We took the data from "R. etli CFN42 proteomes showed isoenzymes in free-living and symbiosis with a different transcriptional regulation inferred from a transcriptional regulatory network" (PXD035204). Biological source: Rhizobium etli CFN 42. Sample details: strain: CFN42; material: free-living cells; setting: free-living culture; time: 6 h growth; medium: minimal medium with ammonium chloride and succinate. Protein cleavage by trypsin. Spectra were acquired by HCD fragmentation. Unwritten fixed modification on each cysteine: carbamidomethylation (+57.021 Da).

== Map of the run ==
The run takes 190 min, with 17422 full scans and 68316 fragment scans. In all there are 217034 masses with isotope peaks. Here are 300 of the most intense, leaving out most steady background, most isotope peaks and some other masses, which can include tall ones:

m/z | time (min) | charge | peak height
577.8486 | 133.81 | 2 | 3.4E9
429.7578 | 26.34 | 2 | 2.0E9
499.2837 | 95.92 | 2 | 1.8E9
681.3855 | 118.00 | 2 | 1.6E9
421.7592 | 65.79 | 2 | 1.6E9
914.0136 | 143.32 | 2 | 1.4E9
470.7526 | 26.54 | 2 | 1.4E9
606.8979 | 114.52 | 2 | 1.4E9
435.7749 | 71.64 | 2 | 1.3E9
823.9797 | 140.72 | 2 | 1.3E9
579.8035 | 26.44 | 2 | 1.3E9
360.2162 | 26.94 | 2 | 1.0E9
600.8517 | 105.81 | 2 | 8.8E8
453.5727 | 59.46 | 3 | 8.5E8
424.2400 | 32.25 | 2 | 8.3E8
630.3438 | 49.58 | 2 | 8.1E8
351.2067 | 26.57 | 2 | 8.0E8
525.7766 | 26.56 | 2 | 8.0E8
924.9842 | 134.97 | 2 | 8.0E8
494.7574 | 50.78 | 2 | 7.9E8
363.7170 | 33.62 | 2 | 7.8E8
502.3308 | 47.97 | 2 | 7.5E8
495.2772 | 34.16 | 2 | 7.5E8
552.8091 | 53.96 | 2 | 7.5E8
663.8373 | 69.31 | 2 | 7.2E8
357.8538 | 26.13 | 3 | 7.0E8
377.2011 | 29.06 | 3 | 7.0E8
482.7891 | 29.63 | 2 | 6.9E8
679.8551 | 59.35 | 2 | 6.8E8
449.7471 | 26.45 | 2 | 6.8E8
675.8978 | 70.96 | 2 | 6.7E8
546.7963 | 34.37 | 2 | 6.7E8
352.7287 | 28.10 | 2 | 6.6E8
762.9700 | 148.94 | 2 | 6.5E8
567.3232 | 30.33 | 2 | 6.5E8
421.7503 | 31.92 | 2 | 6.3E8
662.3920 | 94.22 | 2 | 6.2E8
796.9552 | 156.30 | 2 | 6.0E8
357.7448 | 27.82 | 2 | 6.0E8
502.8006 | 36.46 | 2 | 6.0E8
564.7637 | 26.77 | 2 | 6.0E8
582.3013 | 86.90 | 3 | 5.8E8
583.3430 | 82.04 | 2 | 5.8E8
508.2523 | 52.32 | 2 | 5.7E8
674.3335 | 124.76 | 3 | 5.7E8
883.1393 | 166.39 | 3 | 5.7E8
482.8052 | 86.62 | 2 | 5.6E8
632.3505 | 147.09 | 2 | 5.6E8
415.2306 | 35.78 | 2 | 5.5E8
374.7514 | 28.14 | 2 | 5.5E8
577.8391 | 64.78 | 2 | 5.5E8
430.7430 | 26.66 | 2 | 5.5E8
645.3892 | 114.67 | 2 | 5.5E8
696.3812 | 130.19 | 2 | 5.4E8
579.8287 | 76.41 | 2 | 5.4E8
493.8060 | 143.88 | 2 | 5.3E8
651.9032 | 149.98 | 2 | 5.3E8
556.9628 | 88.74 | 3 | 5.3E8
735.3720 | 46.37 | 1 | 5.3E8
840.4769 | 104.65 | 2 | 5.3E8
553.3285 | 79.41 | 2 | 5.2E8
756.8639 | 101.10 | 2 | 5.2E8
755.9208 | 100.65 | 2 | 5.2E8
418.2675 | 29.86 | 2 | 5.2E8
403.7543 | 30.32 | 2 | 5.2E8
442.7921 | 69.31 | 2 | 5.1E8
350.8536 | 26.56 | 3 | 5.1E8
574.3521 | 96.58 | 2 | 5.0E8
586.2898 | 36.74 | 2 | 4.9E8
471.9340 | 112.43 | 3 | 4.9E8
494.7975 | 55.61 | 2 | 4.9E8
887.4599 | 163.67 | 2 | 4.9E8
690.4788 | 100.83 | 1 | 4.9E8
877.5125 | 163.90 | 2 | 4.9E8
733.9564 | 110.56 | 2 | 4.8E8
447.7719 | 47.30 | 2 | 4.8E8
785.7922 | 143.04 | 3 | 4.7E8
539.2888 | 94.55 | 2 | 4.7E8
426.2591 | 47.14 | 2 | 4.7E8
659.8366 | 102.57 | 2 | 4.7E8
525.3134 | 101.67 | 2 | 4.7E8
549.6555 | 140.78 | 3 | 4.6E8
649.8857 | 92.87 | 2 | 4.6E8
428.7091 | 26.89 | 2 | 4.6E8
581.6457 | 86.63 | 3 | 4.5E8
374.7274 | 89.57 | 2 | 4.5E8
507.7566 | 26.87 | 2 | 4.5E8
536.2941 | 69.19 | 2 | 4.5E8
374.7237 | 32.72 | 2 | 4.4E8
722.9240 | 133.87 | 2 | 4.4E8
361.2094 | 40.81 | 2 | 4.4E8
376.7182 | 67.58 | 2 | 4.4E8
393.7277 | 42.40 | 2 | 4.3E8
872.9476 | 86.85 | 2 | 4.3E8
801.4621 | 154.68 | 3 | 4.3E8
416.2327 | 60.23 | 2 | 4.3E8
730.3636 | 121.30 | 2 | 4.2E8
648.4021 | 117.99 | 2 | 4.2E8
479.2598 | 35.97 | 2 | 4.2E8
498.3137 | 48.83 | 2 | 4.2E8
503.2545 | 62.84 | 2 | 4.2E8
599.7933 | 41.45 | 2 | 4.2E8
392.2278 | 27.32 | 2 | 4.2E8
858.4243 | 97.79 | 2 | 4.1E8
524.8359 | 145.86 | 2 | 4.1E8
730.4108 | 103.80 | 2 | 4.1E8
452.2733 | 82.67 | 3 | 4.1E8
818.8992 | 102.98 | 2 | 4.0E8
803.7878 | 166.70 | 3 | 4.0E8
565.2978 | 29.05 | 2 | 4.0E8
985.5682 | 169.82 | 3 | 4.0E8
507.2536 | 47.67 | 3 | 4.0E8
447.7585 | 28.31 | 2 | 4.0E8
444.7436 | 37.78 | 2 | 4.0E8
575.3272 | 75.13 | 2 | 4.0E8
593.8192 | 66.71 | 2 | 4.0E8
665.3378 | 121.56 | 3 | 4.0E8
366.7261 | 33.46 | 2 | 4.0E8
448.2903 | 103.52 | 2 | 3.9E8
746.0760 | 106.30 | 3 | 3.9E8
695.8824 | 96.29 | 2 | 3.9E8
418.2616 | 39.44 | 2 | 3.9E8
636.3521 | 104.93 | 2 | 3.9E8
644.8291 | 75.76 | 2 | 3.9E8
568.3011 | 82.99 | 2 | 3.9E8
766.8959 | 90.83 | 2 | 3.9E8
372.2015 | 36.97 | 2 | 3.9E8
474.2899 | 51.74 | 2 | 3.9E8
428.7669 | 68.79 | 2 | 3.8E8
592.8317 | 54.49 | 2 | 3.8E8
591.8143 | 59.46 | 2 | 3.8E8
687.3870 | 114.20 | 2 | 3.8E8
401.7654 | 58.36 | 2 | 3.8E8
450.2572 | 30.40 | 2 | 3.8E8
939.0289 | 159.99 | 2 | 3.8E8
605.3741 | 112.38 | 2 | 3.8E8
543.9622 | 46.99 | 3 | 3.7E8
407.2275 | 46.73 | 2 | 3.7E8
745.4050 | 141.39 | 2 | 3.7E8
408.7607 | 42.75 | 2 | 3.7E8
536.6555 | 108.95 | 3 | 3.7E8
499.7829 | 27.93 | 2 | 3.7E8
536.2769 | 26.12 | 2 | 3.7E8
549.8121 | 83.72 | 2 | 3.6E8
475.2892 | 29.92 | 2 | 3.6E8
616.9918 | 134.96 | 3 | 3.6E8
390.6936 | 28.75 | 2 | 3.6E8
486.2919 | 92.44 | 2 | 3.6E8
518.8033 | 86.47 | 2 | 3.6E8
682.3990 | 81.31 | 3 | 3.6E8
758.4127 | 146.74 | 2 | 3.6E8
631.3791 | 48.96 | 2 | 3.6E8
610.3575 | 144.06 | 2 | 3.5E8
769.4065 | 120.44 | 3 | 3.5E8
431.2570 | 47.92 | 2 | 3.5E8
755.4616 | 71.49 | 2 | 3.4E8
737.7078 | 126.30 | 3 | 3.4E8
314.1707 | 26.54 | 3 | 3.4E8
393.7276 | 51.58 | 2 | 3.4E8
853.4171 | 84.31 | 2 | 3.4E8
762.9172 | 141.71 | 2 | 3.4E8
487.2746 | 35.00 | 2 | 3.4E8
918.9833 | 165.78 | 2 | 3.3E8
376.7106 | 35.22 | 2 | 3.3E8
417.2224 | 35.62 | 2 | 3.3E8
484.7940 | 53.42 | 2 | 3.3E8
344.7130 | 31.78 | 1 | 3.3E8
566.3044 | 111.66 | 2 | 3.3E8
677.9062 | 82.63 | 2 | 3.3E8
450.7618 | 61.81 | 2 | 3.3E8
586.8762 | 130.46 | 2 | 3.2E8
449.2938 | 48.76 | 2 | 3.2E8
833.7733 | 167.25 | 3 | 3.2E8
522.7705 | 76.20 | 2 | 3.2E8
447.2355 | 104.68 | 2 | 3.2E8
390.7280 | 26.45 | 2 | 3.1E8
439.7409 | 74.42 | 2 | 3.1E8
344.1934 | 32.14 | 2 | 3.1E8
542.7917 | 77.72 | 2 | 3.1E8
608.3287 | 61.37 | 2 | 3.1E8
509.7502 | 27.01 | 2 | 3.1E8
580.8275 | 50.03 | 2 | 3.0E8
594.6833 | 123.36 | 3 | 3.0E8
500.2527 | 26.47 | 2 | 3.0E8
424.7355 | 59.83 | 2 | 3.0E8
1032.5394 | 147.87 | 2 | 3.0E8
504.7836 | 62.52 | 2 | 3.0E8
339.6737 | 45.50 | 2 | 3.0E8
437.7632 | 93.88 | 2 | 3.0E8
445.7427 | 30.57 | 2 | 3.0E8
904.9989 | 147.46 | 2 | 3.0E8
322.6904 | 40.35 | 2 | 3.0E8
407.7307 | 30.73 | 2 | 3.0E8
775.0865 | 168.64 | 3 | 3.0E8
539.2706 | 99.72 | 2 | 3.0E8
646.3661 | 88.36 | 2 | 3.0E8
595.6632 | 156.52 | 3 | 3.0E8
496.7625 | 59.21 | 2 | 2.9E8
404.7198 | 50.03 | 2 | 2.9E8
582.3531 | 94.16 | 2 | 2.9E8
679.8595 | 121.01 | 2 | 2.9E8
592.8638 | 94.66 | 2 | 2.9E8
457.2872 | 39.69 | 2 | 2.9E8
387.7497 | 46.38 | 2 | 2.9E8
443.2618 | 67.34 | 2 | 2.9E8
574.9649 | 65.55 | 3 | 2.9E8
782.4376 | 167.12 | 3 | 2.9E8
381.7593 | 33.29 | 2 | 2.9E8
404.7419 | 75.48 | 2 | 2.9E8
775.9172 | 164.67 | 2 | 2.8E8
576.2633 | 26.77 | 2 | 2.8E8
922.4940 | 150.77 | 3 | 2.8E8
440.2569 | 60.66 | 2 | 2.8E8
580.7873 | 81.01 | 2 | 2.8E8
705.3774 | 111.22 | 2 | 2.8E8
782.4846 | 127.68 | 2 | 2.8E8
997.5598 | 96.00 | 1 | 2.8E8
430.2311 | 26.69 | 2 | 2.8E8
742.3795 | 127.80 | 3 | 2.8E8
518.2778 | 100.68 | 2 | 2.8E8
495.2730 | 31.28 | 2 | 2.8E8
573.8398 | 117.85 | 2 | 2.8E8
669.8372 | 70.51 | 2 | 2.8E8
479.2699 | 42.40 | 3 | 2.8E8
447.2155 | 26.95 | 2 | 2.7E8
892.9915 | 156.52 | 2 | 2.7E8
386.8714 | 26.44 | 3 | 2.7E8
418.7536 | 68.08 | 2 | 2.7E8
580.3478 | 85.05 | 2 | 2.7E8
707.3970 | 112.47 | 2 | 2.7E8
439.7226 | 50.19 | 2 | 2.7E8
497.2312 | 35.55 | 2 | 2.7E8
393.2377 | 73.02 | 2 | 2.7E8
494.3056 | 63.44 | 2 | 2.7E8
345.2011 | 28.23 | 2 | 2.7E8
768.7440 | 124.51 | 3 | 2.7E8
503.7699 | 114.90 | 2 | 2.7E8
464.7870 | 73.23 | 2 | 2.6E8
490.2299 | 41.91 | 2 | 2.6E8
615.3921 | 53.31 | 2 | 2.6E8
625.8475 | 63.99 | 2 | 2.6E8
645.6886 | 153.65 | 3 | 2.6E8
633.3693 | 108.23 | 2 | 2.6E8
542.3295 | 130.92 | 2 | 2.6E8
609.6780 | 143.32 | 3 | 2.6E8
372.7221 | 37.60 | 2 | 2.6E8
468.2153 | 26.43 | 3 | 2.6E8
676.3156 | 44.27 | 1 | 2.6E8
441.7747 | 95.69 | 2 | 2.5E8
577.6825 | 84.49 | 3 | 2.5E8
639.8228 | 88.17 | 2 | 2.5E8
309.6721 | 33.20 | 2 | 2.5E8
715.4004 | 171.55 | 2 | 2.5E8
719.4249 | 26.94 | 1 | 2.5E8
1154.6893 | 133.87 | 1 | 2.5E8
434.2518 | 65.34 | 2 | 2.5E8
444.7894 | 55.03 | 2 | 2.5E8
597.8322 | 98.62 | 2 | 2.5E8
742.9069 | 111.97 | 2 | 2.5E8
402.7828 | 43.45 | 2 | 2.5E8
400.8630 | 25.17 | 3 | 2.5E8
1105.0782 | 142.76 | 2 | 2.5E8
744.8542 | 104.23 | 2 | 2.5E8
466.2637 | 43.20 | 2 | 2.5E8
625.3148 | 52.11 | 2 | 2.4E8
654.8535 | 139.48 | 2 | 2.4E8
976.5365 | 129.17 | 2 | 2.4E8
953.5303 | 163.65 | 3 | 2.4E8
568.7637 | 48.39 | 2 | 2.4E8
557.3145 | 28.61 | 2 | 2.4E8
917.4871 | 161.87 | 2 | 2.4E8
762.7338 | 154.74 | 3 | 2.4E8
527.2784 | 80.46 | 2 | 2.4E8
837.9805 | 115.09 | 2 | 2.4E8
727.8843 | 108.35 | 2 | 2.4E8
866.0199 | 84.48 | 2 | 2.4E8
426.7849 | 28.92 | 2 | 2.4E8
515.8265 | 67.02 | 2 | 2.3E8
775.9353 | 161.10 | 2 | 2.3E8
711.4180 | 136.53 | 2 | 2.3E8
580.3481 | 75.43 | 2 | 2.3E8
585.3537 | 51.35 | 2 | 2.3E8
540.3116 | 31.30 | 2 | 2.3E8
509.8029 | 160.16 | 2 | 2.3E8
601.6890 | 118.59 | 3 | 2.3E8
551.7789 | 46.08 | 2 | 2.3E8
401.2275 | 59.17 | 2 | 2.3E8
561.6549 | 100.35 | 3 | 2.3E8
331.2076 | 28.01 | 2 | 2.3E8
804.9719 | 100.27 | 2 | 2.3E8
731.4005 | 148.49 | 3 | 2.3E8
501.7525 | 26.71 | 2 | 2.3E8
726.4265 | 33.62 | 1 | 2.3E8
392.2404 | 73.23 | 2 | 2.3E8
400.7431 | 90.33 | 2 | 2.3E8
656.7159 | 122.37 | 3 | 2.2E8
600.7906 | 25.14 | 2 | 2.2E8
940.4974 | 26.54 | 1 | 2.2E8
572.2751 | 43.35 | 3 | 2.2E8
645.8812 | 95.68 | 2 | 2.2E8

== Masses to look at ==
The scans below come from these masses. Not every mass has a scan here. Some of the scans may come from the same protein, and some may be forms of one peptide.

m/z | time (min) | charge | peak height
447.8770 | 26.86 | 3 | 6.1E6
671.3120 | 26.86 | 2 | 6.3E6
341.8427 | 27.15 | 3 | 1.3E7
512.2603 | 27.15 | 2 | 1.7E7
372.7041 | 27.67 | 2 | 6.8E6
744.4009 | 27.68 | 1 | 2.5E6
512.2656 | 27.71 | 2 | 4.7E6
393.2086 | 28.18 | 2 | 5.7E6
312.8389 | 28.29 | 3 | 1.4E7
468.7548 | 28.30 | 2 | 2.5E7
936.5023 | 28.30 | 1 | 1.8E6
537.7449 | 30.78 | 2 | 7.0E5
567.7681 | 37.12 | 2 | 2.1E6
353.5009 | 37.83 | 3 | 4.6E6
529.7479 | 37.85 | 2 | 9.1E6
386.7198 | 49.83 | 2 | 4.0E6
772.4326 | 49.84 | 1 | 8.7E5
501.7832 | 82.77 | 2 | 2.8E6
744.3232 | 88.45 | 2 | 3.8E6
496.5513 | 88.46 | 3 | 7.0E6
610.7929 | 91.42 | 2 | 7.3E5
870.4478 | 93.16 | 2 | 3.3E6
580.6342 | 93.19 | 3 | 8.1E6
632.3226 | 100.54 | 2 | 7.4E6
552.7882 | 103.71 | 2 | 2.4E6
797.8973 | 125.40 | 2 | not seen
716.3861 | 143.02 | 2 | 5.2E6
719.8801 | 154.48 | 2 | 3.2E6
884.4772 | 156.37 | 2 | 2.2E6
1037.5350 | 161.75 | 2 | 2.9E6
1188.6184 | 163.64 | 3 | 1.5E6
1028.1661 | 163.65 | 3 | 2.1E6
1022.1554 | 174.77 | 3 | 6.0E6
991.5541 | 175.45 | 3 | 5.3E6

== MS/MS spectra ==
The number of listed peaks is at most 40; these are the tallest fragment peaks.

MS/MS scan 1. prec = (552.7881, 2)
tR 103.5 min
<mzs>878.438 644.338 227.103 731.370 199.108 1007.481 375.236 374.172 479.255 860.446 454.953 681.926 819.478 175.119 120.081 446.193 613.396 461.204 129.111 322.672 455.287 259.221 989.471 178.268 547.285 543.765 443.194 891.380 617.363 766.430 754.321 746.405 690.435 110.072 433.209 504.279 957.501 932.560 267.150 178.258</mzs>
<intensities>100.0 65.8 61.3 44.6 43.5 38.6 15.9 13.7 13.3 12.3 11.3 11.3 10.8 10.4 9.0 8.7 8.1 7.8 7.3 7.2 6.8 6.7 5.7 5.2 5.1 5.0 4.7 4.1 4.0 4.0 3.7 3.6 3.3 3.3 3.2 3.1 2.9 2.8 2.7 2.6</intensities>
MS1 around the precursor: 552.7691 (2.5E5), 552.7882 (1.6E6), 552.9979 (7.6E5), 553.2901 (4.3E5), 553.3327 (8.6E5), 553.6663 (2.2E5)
Annotated peaks:
175.12	y1
375.24	y3
504.28	y4
617.36	y5
746.41	y6
860.45	y7
957.50	y8
479.26	y8^2
120.08	Imm-F
Candidate peptides:
#1 FPNELESLR - 0.90
Protein: Probable methyl-accepting chemotaxis protein (RHE_CH03477, Q2K4K3)

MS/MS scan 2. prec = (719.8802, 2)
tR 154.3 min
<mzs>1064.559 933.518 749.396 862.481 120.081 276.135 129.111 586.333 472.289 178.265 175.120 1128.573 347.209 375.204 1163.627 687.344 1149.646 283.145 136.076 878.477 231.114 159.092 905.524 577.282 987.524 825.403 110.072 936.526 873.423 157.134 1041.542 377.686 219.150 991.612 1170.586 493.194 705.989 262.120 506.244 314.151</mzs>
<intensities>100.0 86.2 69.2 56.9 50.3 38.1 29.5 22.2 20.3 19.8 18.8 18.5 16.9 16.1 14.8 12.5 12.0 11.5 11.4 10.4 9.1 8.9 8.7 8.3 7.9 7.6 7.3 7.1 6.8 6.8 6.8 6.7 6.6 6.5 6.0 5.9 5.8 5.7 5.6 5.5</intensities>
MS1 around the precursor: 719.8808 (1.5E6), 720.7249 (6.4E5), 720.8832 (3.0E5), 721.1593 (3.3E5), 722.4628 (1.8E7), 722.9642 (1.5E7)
Annotated peaks:
175.12	y1
472.29	y4
586.33	y5
749.40	y6
862.48	y7
933.52	y8
1064.56	y9
1163.63	y10
276.14	b3
375.20	b4
506.24	b5
577.28	b6
347.21	a4
120.08	Imm-F
136.08	Imm-Y
Candidate peptides:
#1 AGFVMALYNPISR - 0.99
Protein: Precorrin-3B C17-methyltransferase protein (cobJ, Q2JZY5)

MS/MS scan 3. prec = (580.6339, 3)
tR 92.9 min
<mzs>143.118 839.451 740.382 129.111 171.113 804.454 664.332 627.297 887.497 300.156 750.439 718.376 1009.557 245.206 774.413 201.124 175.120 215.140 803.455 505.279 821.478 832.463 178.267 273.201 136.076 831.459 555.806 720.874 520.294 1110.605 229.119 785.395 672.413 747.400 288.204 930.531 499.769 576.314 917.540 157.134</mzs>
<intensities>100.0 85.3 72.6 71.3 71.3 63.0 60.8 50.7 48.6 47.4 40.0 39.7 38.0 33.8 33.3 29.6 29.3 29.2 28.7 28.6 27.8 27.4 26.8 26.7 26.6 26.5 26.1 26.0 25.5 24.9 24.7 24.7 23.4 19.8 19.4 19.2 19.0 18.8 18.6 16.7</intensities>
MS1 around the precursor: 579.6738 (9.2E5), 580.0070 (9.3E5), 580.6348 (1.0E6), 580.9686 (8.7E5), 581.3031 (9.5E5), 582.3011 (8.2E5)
Annotated peaks:
175.12	y1
627.30	y6
740.38	y7
839.45	y8
1009.56	y10
505.28	y10^2
1110.61	y11
555.81	y11^2
664.33	y13^2
720.87	y14^2
785.40	y15^2
171.11	b2
300.16	b3
143.12	a2
201.12	internal-LS
229.12	internal-VE
Candidate peptides:
#1 AVEIGCTGIVLSNHGGR - 0.99
Protein: L-lactate dehydrogenase (Cytochrome) protein (lldD1, Q2KD39)

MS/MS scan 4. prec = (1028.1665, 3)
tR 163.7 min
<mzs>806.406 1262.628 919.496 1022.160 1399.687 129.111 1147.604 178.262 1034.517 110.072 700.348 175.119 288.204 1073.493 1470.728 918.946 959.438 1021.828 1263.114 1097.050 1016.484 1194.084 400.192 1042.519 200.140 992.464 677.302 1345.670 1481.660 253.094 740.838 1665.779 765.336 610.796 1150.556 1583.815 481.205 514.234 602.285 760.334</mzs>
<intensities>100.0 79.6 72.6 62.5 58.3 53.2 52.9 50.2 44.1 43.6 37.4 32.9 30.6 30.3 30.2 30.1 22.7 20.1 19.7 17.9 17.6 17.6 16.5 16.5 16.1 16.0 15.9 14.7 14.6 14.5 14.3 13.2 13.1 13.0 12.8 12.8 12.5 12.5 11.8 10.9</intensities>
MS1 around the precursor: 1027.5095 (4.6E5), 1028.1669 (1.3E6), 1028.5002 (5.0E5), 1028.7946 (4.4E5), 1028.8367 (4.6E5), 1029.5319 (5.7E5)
Annotated peaks:
175.12	y1
288.20	y2
806.41	y6
919.50	y7
1034.52	y8
1147.60	y9
1262.63	y10
1399.69	y11
700.35	y11^2
1470.73	y12
1583.82	y13
1194.08	y21^2
765.34	b7-NH3
992.46	b9-NH3
610.80	b12-H2O^2
1481.66	b14-NH3
740.84	b14-H2O^2
1665.78	b16-NH3
959.44	b18-NH3^2
1073.49	b20-NH3^2
200.14	a2
1021.83	precursor-H2O^3
1022.16	precursor-NH3^3
253.09	internal-HD
481.21	internal-HDLD
110.07	Imm-H
Candidate peptides:
#1 QVGLCHSVQGTAMELAHDLDIPYEEIR selected as M+1 - 0.90
Protein: Alpha-galactosidase (Melibiase) protein (agaL2, Q2K086)

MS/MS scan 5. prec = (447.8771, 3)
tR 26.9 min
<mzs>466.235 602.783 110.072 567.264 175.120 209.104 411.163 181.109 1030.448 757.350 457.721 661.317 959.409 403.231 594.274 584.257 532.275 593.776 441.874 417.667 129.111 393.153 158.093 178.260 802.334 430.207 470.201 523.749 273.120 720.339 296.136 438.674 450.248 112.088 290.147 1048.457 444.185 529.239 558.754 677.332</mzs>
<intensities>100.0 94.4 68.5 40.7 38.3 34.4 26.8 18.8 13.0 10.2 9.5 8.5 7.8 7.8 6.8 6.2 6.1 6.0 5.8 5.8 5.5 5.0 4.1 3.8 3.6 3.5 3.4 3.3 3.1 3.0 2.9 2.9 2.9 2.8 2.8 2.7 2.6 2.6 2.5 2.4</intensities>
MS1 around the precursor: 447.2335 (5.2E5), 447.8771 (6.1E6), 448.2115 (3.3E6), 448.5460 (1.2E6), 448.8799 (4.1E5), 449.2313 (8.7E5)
Annotated peaks:
175.12	y1
290.15	y2
403.23	y3
532.28	y4
661.32	y5
466.24	y7^2
523.75	y8^2
567.26	y9^2
602.78	y10^2
209.10	b2
296.14	b3
411.16	b4
470.20	b8^2
584.26	b10^2
158.09	y1-NH3
273.12	y2-NH3
457.72	y7-NH3^2
558.75	y9-NH3^2
593.78	y10-H2O^2
594.27	y10-NH3^2
393.15	b4-H2O
181.11	a2
441.87	precursor-H2O^3
529.24	internal-NREE
110.07	Imm-H
112.09	Imm-R-NH3
Candidate peptides:
#1 HASDNREELDR - 0.99
Protein: Precorrin-3B C17-methyltransferase protein (cobJ, Q2JZY5)

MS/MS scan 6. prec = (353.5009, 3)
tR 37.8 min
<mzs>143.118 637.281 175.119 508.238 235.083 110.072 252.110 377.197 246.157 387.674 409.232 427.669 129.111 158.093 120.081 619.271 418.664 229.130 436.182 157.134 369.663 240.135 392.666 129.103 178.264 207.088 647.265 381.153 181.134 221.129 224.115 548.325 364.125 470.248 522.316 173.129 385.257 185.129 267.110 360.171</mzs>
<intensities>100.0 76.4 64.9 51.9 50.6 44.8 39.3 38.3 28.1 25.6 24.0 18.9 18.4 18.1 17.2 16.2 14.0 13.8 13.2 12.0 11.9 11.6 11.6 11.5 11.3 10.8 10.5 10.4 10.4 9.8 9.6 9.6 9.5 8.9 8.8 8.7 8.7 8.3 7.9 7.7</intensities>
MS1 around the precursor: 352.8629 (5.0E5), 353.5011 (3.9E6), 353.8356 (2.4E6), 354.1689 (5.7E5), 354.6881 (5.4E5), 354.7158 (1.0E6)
Annotated peaks:
175.12	y1
246.16	y2
377.20	y3
508.24	y4
637.28	y5
387.67	y6^2
158.09	y1-NH3
229.13	y2-NH3
360.17	y3-NH3
619.27	y5-H2O
436.18	y7-NH3^2
143.12	a2
224.12	internal-NH-CO
252.11	internal-NH
267.11	internal-HE
381.15	internal-NHE
110.07	Imm-H
Candidate peptides:
#1 GLNHEMMAR - 0.99
Protein: L-lactate dehydrogenase (Cytochrome) protein (lldD1, Q2KD39)

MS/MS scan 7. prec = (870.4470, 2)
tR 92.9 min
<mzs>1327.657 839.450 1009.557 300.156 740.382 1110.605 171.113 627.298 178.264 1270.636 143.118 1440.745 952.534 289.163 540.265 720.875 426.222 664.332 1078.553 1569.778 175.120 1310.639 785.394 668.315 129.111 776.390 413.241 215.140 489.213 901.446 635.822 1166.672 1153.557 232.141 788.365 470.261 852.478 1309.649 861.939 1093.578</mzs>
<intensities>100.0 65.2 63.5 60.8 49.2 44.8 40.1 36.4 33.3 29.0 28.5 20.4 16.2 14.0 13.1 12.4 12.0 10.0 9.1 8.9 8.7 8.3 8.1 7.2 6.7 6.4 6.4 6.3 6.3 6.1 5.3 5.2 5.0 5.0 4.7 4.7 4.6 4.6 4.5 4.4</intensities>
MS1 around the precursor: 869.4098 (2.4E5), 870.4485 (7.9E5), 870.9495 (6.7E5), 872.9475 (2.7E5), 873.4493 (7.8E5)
Same neutral mass as scan 3, at another charge and at about the same time. Recurring here: scan 3's y6, y7, y8, y10, y11, y13^2, y14^2 and y15^2.
Annotated peaks:
175.12	y1
232.14	y2
289.16	y3
426.22	y4
540.27	y5
627.30	y6
740.38	y7
839.45	y8
952.53	y9
1009.56	y10
1110.61	y11
1270.64	y12
635.82	y12^2
1327.66	y13
664.33	y13^2
1440.75	y14
720.88	y14^2
1569.78	y15
785.39	y15^2
171.11	b2
300.16	b3
413.24	b4
470.26	b5
788.37	b8
901.45	b9
1093.58	y11-NH3
1309.65	y13-H2O
1310.64	y13-NH3
776.39	y15-H2O^2
143.12	a2
861.94	precursor-NH3^2
Candidate peptides:
#1 AVEIGCTGIVLSNHGGR - 0.99
Protein: L-lactate dehydrogenase (Cytochrome) protein (lldD1, Q2KD39)

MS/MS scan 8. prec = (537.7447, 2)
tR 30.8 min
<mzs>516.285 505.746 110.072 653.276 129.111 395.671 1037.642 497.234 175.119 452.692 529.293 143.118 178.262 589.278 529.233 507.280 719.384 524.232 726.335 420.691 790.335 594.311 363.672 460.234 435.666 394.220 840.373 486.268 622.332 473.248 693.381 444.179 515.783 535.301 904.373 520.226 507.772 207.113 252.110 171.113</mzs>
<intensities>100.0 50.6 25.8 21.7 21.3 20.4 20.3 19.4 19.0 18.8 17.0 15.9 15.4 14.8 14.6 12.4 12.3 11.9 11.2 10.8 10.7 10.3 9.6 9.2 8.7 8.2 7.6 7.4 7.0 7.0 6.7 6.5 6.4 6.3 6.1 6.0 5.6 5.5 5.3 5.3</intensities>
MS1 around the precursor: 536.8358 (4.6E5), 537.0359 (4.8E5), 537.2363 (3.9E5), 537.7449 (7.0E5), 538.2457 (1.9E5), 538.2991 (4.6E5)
Compared with scan 6, this peptide measures about 15.99 Da heavier. Recurring here: that scan's y1. Moved by the same mass, divided by the ion's charge: that scan's y4 to 524.23, y5 to 653.28, y6^2 to 395.67.
Annotated peaks:
175.12	y1
524.23	y4
653.28	y5
790.34	y6
395.67	y6^2
904.37	y7
452.69	y7^2
171.11	b2
460.23	y4-CH4SO
589.28	y5-CH4SO
726.34	y6-CH4SO
363.67	y6-CH4SO^2
420.69	y7-CH4SO^2
444.18	y7-NH3^2
143.12	a2
505.75	precursor-CH4SO^2
529.23	precursor-NH3^2
110.07	Imm-H
Candidate peptides:
#1 GLNHEMM(+15.99)AR - 0.50
#2 GLNHEM(+15.99)MAR - 0.50
Protein: L-lactate dehydrogenase (Cytochrome) protein (lldD1, Q2KD39)

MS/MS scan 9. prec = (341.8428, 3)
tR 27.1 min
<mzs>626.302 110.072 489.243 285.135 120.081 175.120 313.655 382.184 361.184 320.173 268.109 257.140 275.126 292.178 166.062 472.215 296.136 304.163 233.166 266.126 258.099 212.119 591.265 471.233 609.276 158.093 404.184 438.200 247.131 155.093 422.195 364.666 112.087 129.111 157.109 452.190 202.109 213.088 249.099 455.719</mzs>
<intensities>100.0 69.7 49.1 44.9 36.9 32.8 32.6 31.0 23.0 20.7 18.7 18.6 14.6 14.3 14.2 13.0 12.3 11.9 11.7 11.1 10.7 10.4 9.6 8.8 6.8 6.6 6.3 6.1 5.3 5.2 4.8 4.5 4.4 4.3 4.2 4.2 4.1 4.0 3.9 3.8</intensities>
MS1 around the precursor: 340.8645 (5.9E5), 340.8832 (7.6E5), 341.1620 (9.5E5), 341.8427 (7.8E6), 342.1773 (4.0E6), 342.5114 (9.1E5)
Annotated peaks:
175.12	y1
304.16	y2
361.18	y3
489.24	y4
626.30	y5
313.66	y5^2
382.18	y6^2
455.72	y7^2
157.11	y1-H2O
158.09	y1-NH3
471.23	y4-H2O
472.22	y4-NH3
609.28	y5-NH3
233.17	a2
247.13	internal-HH-CO
257.14	internal-FH-CO
266.13	internal-HQ
275.13	internal-HH
285.14	internal-FH
422.20	internal-FHH
452.19	internal-HQGE
110.07	Imm-H
112.09	Imm-R-NH3
120.08	Imm-F
Candidate peptides:
#1 LFHHQGER - 0.99
Protein: L-lactate dehydrogenase (Cytochrome) protein (lldD1, Q2KD39)

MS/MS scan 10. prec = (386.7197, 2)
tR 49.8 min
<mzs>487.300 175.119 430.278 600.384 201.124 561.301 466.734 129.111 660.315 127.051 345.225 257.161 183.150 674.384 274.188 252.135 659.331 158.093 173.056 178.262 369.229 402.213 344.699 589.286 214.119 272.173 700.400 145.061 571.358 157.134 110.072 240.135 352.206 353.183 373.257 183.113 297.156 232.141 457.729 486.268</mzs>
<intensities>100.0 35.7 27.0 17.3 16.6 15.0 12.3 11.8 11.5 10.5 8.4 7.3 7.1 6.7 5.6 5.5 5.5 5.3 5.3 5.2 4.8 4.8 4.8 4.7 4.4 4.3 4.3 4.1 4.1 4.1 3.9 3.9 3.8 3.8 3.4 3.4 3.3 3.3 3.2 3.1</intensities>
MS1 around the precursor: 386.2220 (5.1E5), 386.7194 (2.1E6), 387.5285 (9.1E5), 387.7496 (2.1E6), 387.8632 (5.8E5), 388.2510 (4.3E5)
Annotated peaks:
175.12	y1
274.19	y2
373.26	y3
430.28	y4
487.30	y5
600.38	y6
173.06	b2
158.09	y1-NH3
257.16	y2-NH3
145.06	a2
214.12	internal-GGV
Candidate peptides:
#1 GDLGGVVR - 0.99
Protein: Pyridoxine biosynthesis protein (RHE_CH02387, Q2K7L9)

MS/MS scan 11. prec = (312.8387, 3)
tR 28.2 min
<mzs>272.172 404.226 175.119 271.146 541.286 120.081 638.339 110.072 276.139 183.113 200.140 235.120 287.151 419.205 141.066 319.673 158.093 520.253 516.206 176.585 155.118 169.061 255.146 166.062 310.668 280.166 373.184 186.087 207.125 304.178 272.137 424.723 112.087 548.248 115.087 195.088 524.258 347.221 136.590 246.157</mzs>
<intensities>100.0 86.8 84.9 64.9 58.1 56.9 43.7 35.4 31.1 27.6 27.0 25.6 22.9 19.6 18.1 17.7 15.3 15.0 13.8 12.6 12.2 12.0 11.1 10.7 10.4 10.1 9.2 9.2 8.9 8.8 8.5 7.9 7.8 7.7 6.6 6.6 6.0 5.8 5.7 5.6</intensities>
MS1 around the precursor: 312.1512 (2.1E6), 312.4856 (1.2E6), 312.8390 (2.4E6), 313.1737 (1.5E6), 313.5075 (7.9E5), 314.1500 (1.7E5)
Annotated peaks:
175.12	y1
246.16	y2
404.23	y4
541.29	y5
271.15	y5^2
638.34	y6
319.67	y6^2
186.09	b2
524.26	y5-NH3
310.67	y6-H2O^2
424.72	y8-NH3^2
169.06	b2-NH3
373.18	b8-NH3^2
158.09	a2
195.09	internal-HG
207.13	internal-PH-CO
235.12	internal-PH
110.07	Imm-H
112.09	Imm-R-NH3
Candidate peptides:
#1 ANLPHGTAR - 0.99
Protein: Arginine biosynthesis bifunctional protein ArgJ (argJ, Q2K3R9)

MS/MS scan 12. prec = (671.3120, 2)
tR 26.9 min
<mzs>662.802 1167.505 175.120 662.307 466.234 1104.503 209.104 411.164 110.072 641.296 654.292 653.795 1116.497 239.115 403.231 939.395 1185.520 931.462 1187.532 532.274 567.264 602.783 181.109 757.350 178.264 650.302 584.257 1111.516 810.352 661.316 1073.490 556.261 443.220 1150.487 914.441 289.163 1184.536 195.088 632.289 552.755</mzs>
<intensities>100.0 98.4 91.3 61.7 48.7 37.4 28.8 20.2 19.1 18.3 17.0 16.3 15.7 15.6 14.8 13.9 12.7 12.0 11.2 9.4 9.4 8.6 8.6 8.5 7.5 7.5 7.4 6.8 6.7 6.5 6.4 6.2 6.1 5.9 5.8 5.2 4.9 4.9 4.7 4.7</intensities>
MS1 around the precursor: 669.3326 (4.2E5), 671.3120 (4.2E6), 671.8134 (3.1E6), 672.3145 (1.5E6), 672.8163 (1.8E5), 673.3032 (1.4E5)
The same neutral mass as scan 5, at another charge and at about the same time. Recurring here: scan 5's b10^2, y1, y3, y4, y5, y7^2, y9^2 and y10^2.
Annotated peaks:
175.12	y1
403.23	y3
532.27	y4
661.32	y5
931.46	y7
466.23	y7^2
567.26	y9^2
602.78	y10^2
209.10	b2
411.16	b4
810.35	b7
939.40	b8
1167.51	b10
584.26	b10^2
914.44	y7-NH3
1116.50	y9-NH3
1187.53	y10-NH3
1150.49	b10-NH3
181.11	a2
662.31	precursor-H2O^2
662.80	precursor-NH3^2
110.07	Imm-H
Candidate peptides:
#1 HASDNREELDR - 0.99
Protein: Precorrin-3B C17-methyltransferase protein (cobJ, Q2JZY5)

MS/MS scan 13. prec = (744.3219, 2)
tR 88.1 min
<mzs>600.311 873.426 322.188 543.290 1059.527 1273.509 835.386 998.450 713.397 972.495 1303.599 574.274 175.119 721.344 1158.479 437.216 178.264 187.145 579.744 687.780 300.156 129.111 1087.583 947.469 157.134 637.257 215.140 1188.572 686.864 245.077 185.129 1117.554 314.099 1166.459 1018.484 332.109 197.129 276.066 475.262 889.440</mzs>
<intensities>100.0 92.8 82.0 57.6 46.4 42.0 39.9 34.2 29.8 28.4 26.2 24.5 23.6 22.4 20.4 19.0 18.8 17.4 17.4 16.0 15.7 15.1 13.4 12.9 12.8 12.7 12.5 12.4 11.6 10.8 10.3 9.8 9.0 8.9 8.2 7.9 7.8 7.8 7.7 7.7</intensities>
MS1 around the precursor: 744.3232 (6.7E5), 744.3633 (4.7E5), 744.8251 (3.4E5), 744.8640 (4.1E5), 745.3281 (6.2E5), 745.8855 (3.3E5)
Annotated peaks:
175.12	y1
322.19	y2
437.22	y3
574.27	y4
721.34	y5
835.39	y6
998.45	y7
1158.48	y8
579.74	y8^2
1273.51	y9
637.26	y9^2
687.78	y10^2
215.14	b2
1166.46	b9
197.13	b2-H2O
187.15	a2
276.07	internal-DC
Candidate peptides:
#1 LTDCYNFHDFR - 0.99
Protein: L-lactate dehydrogenase (Cytochrome) protein (lldD1, Q2KD39)
Likely co-fragmented peptide: LADESVCIGPPSSR/2 at m/z 744.36, with b2 185.13, b3 300.16, y5 543.29, y6 600.31, y7 713.40, y8 873.43, y9 972.50, y10 1059.53, y11 1188.57, y12 1303.60

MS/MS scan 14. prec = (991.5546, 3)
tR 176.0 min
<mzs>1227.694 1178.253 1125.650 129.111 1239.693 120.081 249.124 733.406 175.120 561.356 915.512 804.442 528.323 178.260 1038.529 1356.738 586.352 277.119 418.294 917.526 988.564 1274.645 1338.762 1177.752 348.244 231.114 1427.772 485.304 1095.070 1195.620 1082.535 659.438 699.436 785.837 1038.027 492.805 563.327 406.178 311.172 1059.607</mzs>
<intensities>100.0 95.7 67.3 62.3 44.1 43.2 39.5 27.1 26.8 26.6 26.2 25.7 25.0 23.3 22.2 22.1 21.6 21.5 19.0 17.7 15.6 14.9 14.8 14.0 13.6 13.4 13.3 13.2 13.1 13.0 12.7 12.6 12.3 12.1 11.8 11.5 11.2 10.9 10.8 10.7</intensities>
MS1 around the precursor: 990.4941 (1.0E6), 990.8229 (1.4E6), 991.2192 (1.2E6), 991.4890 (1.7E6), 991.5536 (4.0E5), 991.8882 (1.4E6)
Annotated peaks: no assignments
Candidate peptides: unassigned

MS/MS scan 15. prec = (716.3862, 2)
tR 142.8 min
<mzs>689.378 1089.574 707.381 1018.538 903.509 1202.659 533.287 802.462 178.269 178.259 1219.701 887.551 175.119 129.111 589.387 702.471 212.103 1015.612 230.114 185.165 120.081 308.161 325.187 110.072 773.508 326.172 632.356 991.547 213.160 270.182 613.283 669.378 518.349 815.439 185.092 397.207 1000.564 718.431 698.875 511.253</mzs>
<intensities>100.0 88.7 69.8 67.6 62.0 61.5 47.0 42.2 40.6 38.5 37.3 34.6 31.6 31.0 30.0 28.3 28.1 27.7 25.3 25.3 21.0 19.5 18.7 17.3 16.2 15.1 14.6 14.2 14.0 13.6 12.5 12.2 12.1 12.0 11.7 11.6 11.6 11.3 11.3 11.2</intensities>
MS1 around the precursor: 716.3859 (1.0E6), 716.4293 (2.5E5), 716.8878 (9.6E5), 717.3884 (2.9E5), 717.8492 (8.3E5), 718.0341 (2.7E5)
Annotated peaks:
175.12	y1
533.29	y5
632.36	y6
689.38	y7
802.46	y8
903.51	y9
1018.54	y10
1089.57	y11
1202.66	y12
230.11	b2
212.10	b2-H2O
325.19	b3-H2O
326.17	b3-NH3
397.21	b4-NH3
511.25	b5-H2O
613.28	b6-NH3
707.38	precursor-H2O^2
270.18	internal-LGV
Candidate peptides:
#1 QTIADTLGVGGIMR - 0.99
Protein: Alpha-galactosidase (Melibiase) protein (agaL2, Q2K086)

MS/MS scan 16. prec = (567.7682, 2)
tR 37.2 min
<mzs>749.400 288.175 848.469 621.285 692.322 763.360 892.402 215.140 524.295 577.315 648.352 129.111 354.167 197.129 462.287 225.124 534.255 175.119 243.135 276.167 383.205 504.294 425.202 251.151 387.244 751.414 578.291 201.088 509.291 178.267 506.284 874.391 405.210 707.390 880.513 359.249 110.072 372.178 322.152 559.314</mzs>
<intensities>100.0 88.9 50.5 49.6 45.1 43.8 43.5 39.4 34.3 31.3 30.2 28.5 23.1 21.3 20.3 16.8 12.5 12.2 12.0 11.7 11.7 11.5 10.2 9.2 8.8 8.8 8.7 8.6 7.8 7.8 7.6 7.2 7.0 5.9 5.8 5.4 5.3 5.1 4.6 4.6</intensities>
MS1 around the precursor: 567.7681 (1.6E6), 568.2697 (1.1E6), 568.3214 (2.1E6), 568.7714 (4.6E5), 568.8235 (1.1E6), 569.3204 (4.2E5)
Annotated peaks:
175.12	y1
276.17	y2
405.21	y3
534.26	y4
621.29	y5
692.32	y6
763.36	y7
892.40	y8
243.14	b2
372.18	b3
874.39	y8-H2O
225.12	b2-H2O
354.17	b3-H2O
425.20	b4-H2O
215.14	a2
Candidate peptides:
#1 ELEAASEETR - 0.99
Protein: Probable methyl-accepting chemotaxis protein (RHE_CH03477, Q2K4K3)

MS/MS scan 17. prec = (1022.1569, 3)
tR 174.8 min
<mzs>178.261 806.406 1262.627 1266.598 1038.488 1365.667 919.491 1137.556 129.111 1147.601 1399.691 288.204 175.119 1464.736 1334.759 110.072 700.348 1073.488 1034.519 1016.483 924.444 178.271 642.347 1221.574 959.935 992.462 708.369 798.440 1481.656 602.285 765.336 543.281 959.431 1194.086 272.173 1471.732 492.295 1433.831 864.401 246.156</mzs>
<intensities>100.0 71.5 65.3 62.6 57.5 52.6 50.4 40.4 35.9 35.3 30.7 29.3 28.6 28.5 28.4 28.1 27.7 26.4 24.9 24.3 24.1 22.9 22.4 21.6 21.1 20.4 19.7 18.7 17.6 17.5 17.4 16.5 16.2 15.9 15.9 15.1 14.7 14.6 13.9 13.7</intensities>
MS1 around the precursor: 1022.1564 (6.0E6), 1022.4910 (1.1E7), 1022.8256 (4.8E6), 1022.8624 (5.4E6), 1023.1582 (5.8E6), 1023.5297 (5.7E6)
Annotated peaks:
175.12	y1
288.20	y2
806.41	y6
919.49	y7
1034.52	y8
1147.60	y9
1262.63	y10
1399.69	y11
700.35	y11^2
1194.09	y21^2
765.34	b7
864.40	b8
992.46	b9
1221.57	b12
1481.66	b14
959.43	b18^2
1073.49	b20^2
602.29	b12-H2O^2
1016.48	precursor-NH3^3
110.07	Imm-H
959.94	b18^2 isotope
Candidate peptides:
#1 (-17.03)-QVGLCHSVQGTAMELAHDLDIPYEEIR - 0.99
Protein: Alpha-galactosidase (Melibiase) protein (agaL2, Q2K086)

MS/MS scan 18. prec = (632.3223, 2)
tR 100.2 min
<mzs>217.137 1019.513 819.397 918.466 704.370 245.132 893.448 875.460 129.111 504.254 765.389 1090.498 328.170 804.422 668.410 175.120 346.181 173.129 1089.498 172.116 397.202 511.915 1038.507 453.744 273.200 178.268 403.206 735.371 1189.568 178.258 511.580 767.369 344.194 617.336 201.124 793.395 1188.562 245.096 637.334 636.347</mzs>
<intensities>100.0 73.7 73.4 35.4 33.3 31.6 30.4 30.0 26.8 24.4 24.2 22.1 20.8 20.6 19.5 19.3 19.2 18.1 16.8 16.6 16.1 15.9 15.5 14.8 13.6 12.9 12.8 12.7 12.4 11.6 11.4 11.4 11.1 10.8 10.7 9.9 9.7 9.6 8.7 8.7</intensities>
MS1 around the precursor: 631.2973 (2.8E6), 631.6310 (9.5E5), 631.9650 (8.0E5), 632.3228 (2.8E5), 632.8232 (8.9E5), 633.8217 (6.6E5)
Annotated peaks:
175.12	y1
403.21	y4
504.25	y5
617.34	y6
704.37	y7
819.40	y8
1019.51	y10
245.13	b2
346.18	b3
918.47	b9
328.17	b3-H2O
217.14	a2
173.13	internal-TV-CO
201.12	internal-TV
Candidate peptides:
#1 MLTVDSITGGNR - 0.99
Protein: L-lactate dehydrogenase (Cytochrome) protein (lldD1, Q2KD39)

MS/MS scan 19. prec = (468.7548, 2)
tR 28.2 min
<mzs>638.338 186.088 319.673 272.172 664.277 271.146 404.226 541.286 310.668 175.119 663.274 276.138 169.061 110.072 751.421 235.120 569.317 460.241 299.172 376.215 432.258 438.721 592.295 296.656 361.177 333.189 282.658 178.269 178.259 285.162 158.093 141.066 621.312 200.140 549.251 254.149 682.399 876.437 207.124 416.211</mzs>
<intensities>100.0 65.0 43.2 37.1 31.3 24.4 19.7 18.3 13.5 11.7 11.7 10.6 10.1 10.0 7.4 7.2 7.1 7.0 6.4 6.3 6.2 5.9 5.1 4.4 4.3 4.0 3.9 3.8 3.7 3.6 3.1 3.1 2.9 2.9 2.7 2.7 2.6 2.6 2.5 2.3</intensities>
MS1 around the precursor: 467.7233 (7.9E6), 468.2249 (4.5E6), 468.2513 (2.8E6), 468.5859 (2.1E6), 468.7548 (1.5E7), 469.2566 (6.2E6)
The same neutral mass as scan 11, in a different charge state and at about the same time. The peaks in common include scan 11's b2, y1, y4, y5, y5^2, y6 and y6^2.
Annotated peaks:
175.12	y1
404.23	y4
541.29	y5
271.15	y5^2
638.34	y6
319.67	y6^2
751.42	y7
376.22	y7^2
186.09	b2
299.17	b3
621.31	y6-NH3
310.67	y6-H2O^2
169.06	b2-NH3
158.09	a2
460.24	precursor-NH3^2
207.12	internal-PH-CO
235.12	internal-PH
110.07	Imm-H
Candidate peptides:
#1 ANLPHGTAR - 0.99
Protein: Arginine biosynthesis bifunctional protein ArgJ (argJ, Q2K3R9)

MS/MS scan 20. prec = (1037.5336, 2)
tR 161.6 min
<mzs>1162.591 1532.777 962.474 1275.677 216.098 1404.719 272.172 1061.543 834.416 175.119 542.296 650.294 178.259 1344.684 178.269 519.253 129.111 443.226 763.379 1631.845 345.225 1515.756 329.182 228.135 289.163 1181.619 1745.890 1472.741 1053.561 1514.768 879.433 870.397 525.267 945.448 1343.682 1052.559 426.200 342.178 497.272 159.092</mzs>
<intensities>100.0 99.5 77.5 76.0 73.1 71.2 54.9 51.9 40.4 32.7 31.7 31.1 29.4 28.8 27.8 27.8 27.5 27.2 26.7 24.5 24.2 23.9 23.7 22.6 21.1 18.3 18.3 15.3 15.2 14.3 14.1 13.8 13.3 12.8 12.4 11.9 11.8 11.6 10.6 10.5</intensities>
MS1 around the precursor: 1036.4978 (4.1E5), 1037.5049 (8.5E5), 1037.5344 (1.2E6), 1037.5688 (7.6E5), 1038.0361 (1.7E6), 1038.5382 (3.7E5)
Annotated peaks:
175.12	y1
289.16	y2
519.25	y4
650.29	y5
763.38	y6
834.42	y7
962.47	y8
1061.54	y9
1162.59	y10
1275.68	y11
1404.72	y12
1532.78	y13
1631.85	y14
1745.89	y15
216.10	b2
329.18	b3
443.23	b4
542.30	b5
945.45	y8-NH3
1514.77	y13-H2O
1515.76	y13-NH3
426.20	b4-NH3
525.27	b5-NH3
228.14	internal-NI
342.18	internal-NIN
Candidate peptides:
#1 TNINVQELTVQALMTENR - 0.99
Protein: Alpha-galactosidase (Melibiase) protein (agaL2, Q2K086)

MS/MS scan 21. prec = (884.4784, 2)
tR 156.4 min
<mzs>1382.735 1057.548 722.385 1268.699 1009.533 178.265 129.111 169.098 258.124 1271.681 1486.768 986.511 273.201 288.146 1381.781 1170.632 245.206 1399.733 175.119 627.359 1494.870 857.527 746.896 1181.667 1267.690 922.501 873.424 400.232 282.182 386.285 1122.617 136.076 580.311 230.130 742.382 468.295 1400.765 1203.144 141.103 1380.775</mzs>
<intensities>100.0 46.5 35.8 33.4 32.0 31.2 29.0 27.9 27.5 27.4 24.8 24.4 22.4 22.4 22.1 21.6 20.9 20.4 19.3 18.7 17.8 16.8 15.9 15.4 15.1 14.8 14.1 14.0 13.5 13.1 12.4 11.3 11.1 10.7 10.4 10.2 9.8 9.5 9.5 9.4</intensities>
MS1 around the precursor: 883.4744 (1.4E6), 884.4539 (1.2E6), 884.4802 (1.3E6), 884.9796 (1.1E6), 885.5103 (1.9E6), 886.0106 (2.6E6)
Annotated peaks:
175.12	y1
400.23	y3
627.36	y5
742.38	y6
873.42	y7
986.51	y8
1057.55	y9
1170.63	y10
1271.68	y11
1399.73	y13
1486.77	y14
169.10	b2
282.18	b3
580.31	b7-H2O
141.10	a2
Candidate peptides:
#1 PALSGATIALMDLNPQR - 0.99
Protein: Alpha-galactosidase (Melibiase) protein (agaL2, Q2K086)

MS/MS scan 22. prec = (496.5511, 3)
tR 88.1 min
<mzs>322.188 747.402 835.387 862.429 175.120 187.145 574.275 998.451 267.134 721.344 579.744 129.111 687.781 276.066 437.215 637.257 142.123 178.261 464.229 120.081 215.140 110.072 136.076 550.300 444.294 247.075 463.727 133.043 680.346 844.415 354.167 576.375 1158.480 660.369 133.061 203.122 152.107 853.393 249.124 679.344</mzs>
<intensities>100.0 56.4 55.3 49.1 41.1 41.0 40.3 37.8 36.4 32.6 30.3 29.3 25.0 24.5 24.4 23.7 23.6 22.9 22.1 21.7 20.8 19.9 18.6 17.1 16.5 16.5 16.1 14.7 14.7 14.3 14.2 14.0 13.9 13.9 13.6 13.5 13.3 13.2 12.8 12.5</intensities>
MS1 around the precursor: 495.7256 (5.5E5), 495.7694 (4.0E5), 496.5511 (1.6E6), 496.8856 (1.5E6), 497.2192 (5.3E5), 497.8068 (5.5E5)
Same neutral mass as scan 13, at another charge and at about the same time. Shared peaks include that scan's y4, y5, y6, y7, y8, y8^2, y9^2 and y10^2.
Annotated peaks:
175.12	y1
322.19	y2
437.22	y3
574.28	y4
721.34	y5
835.39	y6
998.45	y7
1158.48	y8
579.74	y8^2
637.26	y9^2
687.78	y10^2
215.14	b2
187.15	a2
276.07	internal-DC
110.07	Imm-H
120.08	Imm-F
133.04	Imm-C(cam)
136.08	Imm-Y
Candidate peptides:
#1 LTDCYNFHDFR - 0.99
Protein: L-lactate dehydrogenase (Cytochrome) protein (lldD1, Q2KD39)

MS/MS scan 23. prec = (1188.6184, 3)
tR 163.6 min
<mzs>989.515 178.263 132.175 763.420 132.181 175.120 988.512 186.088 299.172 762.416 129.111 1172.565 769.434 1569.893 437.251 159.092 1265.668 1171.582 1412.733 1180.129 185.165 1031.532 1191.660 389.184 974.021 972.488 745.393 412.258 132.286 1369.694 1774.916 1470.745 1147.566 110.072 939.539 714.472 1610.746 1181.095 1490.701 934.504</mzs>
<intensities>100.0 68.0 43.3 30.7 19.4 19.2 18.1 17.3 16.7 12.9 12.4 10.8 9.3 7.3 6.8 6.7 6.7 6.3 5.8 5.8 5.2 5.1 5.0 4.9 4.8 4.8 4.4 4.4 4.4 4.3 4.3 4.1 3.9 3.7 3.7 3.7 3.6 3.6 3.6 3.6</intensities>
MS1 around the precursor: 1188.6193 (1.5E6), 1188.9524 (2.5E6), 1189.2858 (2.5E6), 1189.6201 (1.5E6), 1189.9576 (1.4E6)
Annotated peaks: no assignments
Candidate peptides: no confident match

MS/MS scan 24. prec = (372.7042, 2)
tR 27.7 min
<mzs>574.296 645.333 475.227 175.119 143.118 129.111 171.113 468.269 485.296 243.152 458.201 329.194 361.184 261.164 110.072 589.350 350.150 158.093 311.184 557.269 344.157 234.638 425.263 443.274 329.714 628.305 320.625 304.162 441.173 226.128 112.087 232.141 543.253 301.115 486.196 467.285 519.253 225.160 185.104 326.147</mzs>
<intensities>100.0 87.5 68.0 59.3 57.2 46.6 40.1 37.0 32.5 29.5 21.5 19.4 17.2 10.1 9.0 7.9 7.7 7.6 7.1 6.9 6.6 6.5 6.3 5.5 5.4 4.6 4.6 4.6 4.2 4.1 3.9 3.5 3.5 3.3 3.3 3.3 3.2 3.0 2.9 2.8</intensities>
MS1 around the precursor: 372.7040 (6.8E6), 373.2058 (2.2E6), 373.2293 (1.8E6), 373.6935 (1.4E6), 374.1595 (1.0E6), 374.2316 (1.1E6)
Annotated peaks:
175.12	y1
304.16	y2
361.18	y3
475.23	y4
574.30	y5
645.33	y6
171.11	b2
158.09	y1-NH3
344.16	y3-NH3
458.20	y4-NH3
557.27	y5-NH3
628.31	y6-NH3
143.12	a2
301.12	internal-NGE
112.09	Imm-R-NH3
Candidate peptides:
#1 VAVNGER - 0.99
Protein: Arginine biosynthesis bifunctional protein ArgJ (argJ, Q2K3R9)

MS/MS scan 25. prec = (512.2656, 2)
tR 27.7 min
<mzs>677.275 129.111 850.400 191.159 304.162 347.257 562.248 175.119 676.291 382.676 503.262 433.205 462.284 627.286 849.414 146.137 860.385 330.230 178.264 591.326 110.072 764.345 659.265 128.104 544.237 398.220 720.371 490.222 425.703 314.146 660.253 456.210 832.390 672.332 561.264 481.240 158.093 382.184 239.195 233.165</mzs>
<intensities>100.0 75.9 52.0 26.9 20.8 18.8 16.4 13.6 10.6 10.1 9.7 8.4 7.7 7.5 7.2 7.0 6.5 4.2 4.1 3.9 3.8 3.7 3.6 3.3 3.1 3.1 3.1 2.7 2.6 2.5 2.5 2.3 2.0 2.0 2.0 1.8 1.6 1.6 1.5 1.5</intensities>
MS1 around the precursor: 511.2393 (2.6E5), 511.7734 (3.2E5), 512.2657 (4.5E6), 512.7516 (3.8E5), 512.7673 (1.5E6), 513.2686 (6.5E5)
Annotated peaks:
175.12	y1
304.16	y2
382.18	y6^2
398.22	b3
158.09	y1-NH3
233.17	a2
110.07	Imm-H
Candidate peptides:
#1 LFHHQGER - 0.45
#2 other - 0.55
Protein: L-lactate dehydrogenase (Cytochrome) protein (lldD1, Q2KD39), if the peptide is right

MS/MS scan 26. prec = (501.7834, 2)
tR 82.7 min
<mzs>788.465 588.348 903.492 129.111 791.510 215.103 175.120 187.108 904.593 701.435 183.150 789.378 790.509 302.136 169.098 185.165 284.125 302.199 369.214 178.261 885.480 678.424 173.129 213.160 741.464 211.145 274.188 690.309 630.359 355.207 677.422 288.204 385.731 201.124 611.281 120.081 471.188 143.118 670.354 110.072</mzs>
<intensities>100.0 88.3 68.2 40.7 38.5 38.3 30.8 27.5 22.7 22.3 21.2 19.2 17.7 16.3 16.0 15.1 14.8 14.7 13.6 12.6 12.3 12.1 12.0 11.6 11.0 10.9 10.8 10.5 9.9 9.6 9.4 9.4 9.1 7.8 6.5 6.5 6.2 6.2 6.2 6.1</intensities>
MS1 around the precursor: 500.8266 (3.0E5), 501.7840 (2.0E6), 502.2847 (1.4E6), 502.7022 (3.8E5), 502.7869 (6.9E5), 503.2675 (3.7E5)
Annotated peaks:
175.12	y1
274.19	y2
588.35	y5
701.44	y6
788.47	y7
903.49	y8
215.10	b2
302.14	b3
385.73	y7-H2O^2
885.48	y8-H2O
284.13	b3-H2O
187.11	a2
173.13	internal-SL-CO
185.17	internal-IV-CO
201.12	internal-SL
213.16	internal-IV
Candidate peptides:
#1 VDSLSNIVR - 0.99
Protein: Pyridoxine biosynthesis protein (RHE_CH02387, Q2K7L9)

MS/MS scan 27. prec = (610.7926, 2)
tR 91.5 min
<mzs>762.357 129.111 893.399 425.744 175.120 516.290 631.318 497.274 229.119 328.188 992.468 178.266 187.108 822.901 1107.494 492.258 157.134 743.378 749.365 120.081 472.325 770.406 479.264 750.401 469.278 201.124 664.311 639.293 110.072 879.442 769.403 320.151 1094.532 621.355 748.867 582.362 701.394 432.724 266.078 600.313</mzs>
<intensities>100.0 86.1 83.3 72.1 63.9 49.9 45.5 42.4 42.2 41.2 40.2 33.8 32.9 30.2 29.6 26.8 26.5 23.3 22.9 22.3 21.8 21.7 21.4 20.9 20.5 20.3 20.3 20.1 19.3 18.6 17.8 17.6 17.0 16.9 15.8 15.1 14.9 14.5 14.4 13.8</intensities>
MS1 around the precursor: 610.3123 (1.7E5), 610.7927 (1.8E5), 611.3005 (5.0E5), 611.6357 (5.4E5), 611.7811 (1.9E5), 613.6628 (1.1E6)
Annotated peaks:
175.12	y1
516.29	y5
631.32	y6
762.36	y7
893.40	y8
992.47	y9
1107.49	y10
229.12	b2
328.19	b3
201.12	a2
Candidate peptides:
#1 IDVMMDGGVQR - 0.99
Protein: L-lactate dehydrogenase (Cytochrome) protein (lldD1, Q2KD39)

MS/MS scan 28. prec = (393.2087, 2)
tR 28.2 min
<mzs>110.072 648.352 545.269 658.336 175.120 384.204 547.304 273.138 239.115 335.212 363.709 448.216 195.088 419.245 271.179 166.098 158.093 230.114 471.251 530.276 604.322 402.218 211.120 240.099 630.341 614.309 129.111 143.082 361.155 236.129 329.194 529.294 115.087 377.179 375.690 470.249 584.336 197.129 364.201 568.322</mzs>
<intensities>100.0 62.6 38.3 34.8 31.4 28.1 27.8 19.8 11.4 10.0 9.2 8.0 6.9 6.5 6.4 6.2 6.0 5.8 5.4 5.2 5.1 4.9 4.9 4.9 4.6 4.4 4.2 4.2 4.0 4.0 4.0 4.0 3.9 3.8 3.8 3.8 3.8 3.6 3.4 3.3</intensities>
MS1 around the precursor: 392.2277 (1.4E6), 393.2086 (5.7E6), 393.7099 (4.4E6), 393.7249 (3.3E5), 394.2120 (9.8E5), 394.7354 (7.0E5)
Annotated peaks:
175.12	y1
419.25	y3
230.11	b3
158.09	y1-NH3
271.18	y2-NH3
402.22	y3-NH3
384.20	precursor-H2O^2
110.07	Imm-H
Candidate peptides:
#1 TAGHMLR - 0.75
#2 other - 0.25
Protein: Glucose-methanol-choline oxidoreductase protein (NXC12_PE00861, A0AAN1BNI2), if the peptide is right

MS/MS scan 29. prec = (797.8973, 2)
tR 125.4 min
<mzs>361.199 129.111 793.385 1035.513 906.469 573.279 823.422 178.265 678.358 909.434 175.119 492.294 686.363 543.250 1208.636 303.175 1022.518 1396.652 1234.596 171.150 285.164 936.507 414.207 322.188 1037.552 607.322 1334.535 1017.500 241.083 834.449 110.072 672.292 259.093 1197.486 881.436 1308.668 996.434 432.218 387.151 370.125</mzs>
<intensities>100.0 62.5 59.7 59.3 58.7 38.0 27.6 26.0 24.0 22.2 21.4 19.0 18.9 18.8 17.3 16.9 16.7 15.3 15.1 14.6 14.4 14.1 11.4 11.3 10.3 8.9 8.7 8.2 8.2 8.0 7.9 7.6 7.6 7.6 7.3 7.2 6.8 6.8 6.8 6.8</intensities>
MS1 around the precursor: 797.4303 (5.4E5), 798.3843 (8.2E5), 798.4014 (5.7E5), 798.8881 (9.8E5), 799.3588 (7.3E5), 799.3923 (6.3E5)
Annotated peaks:
175.12	y1
361.20	y2
573.28	y4
686.36	y5
823.42	y6
936.51	y7
1037.55	y8
1396.65	y11
909.43	b8
1022.52	b9
1234.60	b11
171.15	a2
881.44	a8
110.07	Imm-H
Candidate peptides:
#1 VVDDETLHLPDWR - 0.99
Protein: Pyridoxine biosynthesis protein (RHE_CH02387, Q2K7L9)

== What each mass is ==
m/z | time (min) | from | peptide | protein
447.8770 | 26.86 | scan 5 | HASDNREELDR | cobJ
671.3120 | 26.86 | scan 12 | HASDNREELDR | cobJ
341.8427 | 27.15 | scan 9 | LFHHQGER | lldD1
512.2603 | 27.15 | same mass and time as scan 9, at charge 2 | LFHHQGER | lldD1
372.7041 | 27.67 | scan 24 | VAVNGER | argJ
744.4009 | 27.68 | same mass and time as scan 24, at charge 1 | VAVNGER | argJ
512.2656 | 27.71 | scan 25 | LFHHQGER (only a guess) | lldD1, if the peptide is right
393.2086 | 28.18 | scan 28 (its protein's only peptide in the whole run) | TAGHMLR (uncertain) | Glucose-methanol-choline oxidoreductase protein (A0AAN1BNI2), if the peptide is right (rests on one peptide)
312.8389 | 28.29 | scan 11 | ANLPHGTAR | argJ
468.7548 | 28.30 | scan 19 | ANLPHGTAR | argJ
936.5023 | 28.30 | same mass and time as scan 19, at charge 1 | ANLPHGTAR | argJ
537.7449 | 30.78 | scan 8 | GLNHEMM(+15.99)AR (site uncertain) | lldD1
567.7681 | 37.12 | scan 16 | ELEAASEETR | Probable methyl-accepting chemotaxis protein (Q2K4K3)
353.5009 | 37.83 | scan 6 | GLNHEMMAR | lldD1
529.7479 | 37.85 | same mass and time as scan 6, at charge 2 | GLNHEMMAR | lldD1
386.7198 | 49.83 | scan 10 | GDLGGVVR | Pyridoxine biosynthesis protein (Q2K7L9)
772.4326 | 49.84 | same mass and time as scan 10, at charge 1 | GDLGGVVR | Pyridoxine biosynthesis protein (Q2K7L9)
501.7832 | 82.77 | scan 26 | VDSLSNIVR | Pyridoxine biosynthesis protein (Q2K7L9)
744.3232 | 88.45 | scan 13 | LTDCYNFHDFR | lldD1
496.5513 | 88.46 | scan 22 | LTDCYNFHDFR | lldD1
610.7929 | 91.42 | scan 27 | IDVMMDGGVQR | lldD1
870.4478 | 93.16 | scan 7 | AVEIGCTGIVLSNHGGR | lldD1
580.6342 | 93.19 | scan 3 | AVEIGCTGIVLSNHGGR | lldD1
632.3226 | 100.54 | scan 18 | MLTVDSITGGNR | lldD1
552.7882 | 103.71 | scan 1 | FPNELESLR | Probable methyl-accepting chemotaxis protein (Q2K4K3)
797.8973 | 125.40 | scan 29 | VVDDETLHLPDWR | Pyridoxine biosynthesis protein (Q2K7L9)
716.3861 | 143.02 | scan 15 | QTIADTLGVGGIMR | agaL2
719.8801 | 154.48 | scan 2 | AGFVMALYNPISR | cobJ
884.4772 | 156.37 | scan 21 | PALSGATIALMDLNPQR | agaL2
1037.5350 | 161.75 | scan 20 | TNINVQELTVQALMTENR | agaL2
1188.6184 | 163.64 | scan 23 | unknown | -
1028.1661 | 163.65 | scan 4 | QVGLCHSVQGTAMELAHDLDIPYEEIR selected as M+1 | agaL2
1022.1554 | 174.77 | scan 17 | (-17.03)-QVGLCHSVQGTAMELAHDLDIPYEEIR | agaL2
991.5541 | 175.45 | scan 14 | unknown | -

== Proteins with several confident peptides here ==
- Scans 1 and 16: 2 peptides of Probable methyl-accepting chemotaxis protein (RHE_CH03477, Q2K4K3). These scans cover residues 424-433 and 481-489 of its 771 residues.
- Scans 2, 5 and 12: 2 peptides of Precorrin-3B C17-methyltransferase protein (cobJ, Q2JZY5). These scans cover residues 51-61 and 157-169 of its 254 residues.
- Scans 3, 6, 7, 8, 9, 13, 18, 22 and 27: 6 peptides of L-lactate dehydrogenase (Cytochrome) protein (lldD1, Q2KD39). These scans cover residues 3-13, 86-93, 138-146, 156-167, 265-281 and 304-314 of its 382 residues. Scan 25 may belong here too.
- Scans 4, 15, 17, 20 and 21: 4 peptides of Alpha-galactosidase (Melibiase) protein (agaL2, Q2K086). These scans cover residues 29-45, 109-122, 169-195 and 389-406 of its 456 residues.
- Scans 10, 26 and 29: 3 peptides of Pyridoxine biosynthesis protein (RHE_CH02387, Q2K7L9). These scans cover residues 60-80 and 85-93 of its 203 residues.
- Scans 11, 19 and 24: 2 peptides of Arginine biosynthesis bifunctional protein ArgJ (argJ, Q2K3R9). These scans cover residues 69-77 and 356-362 of its 413 residues.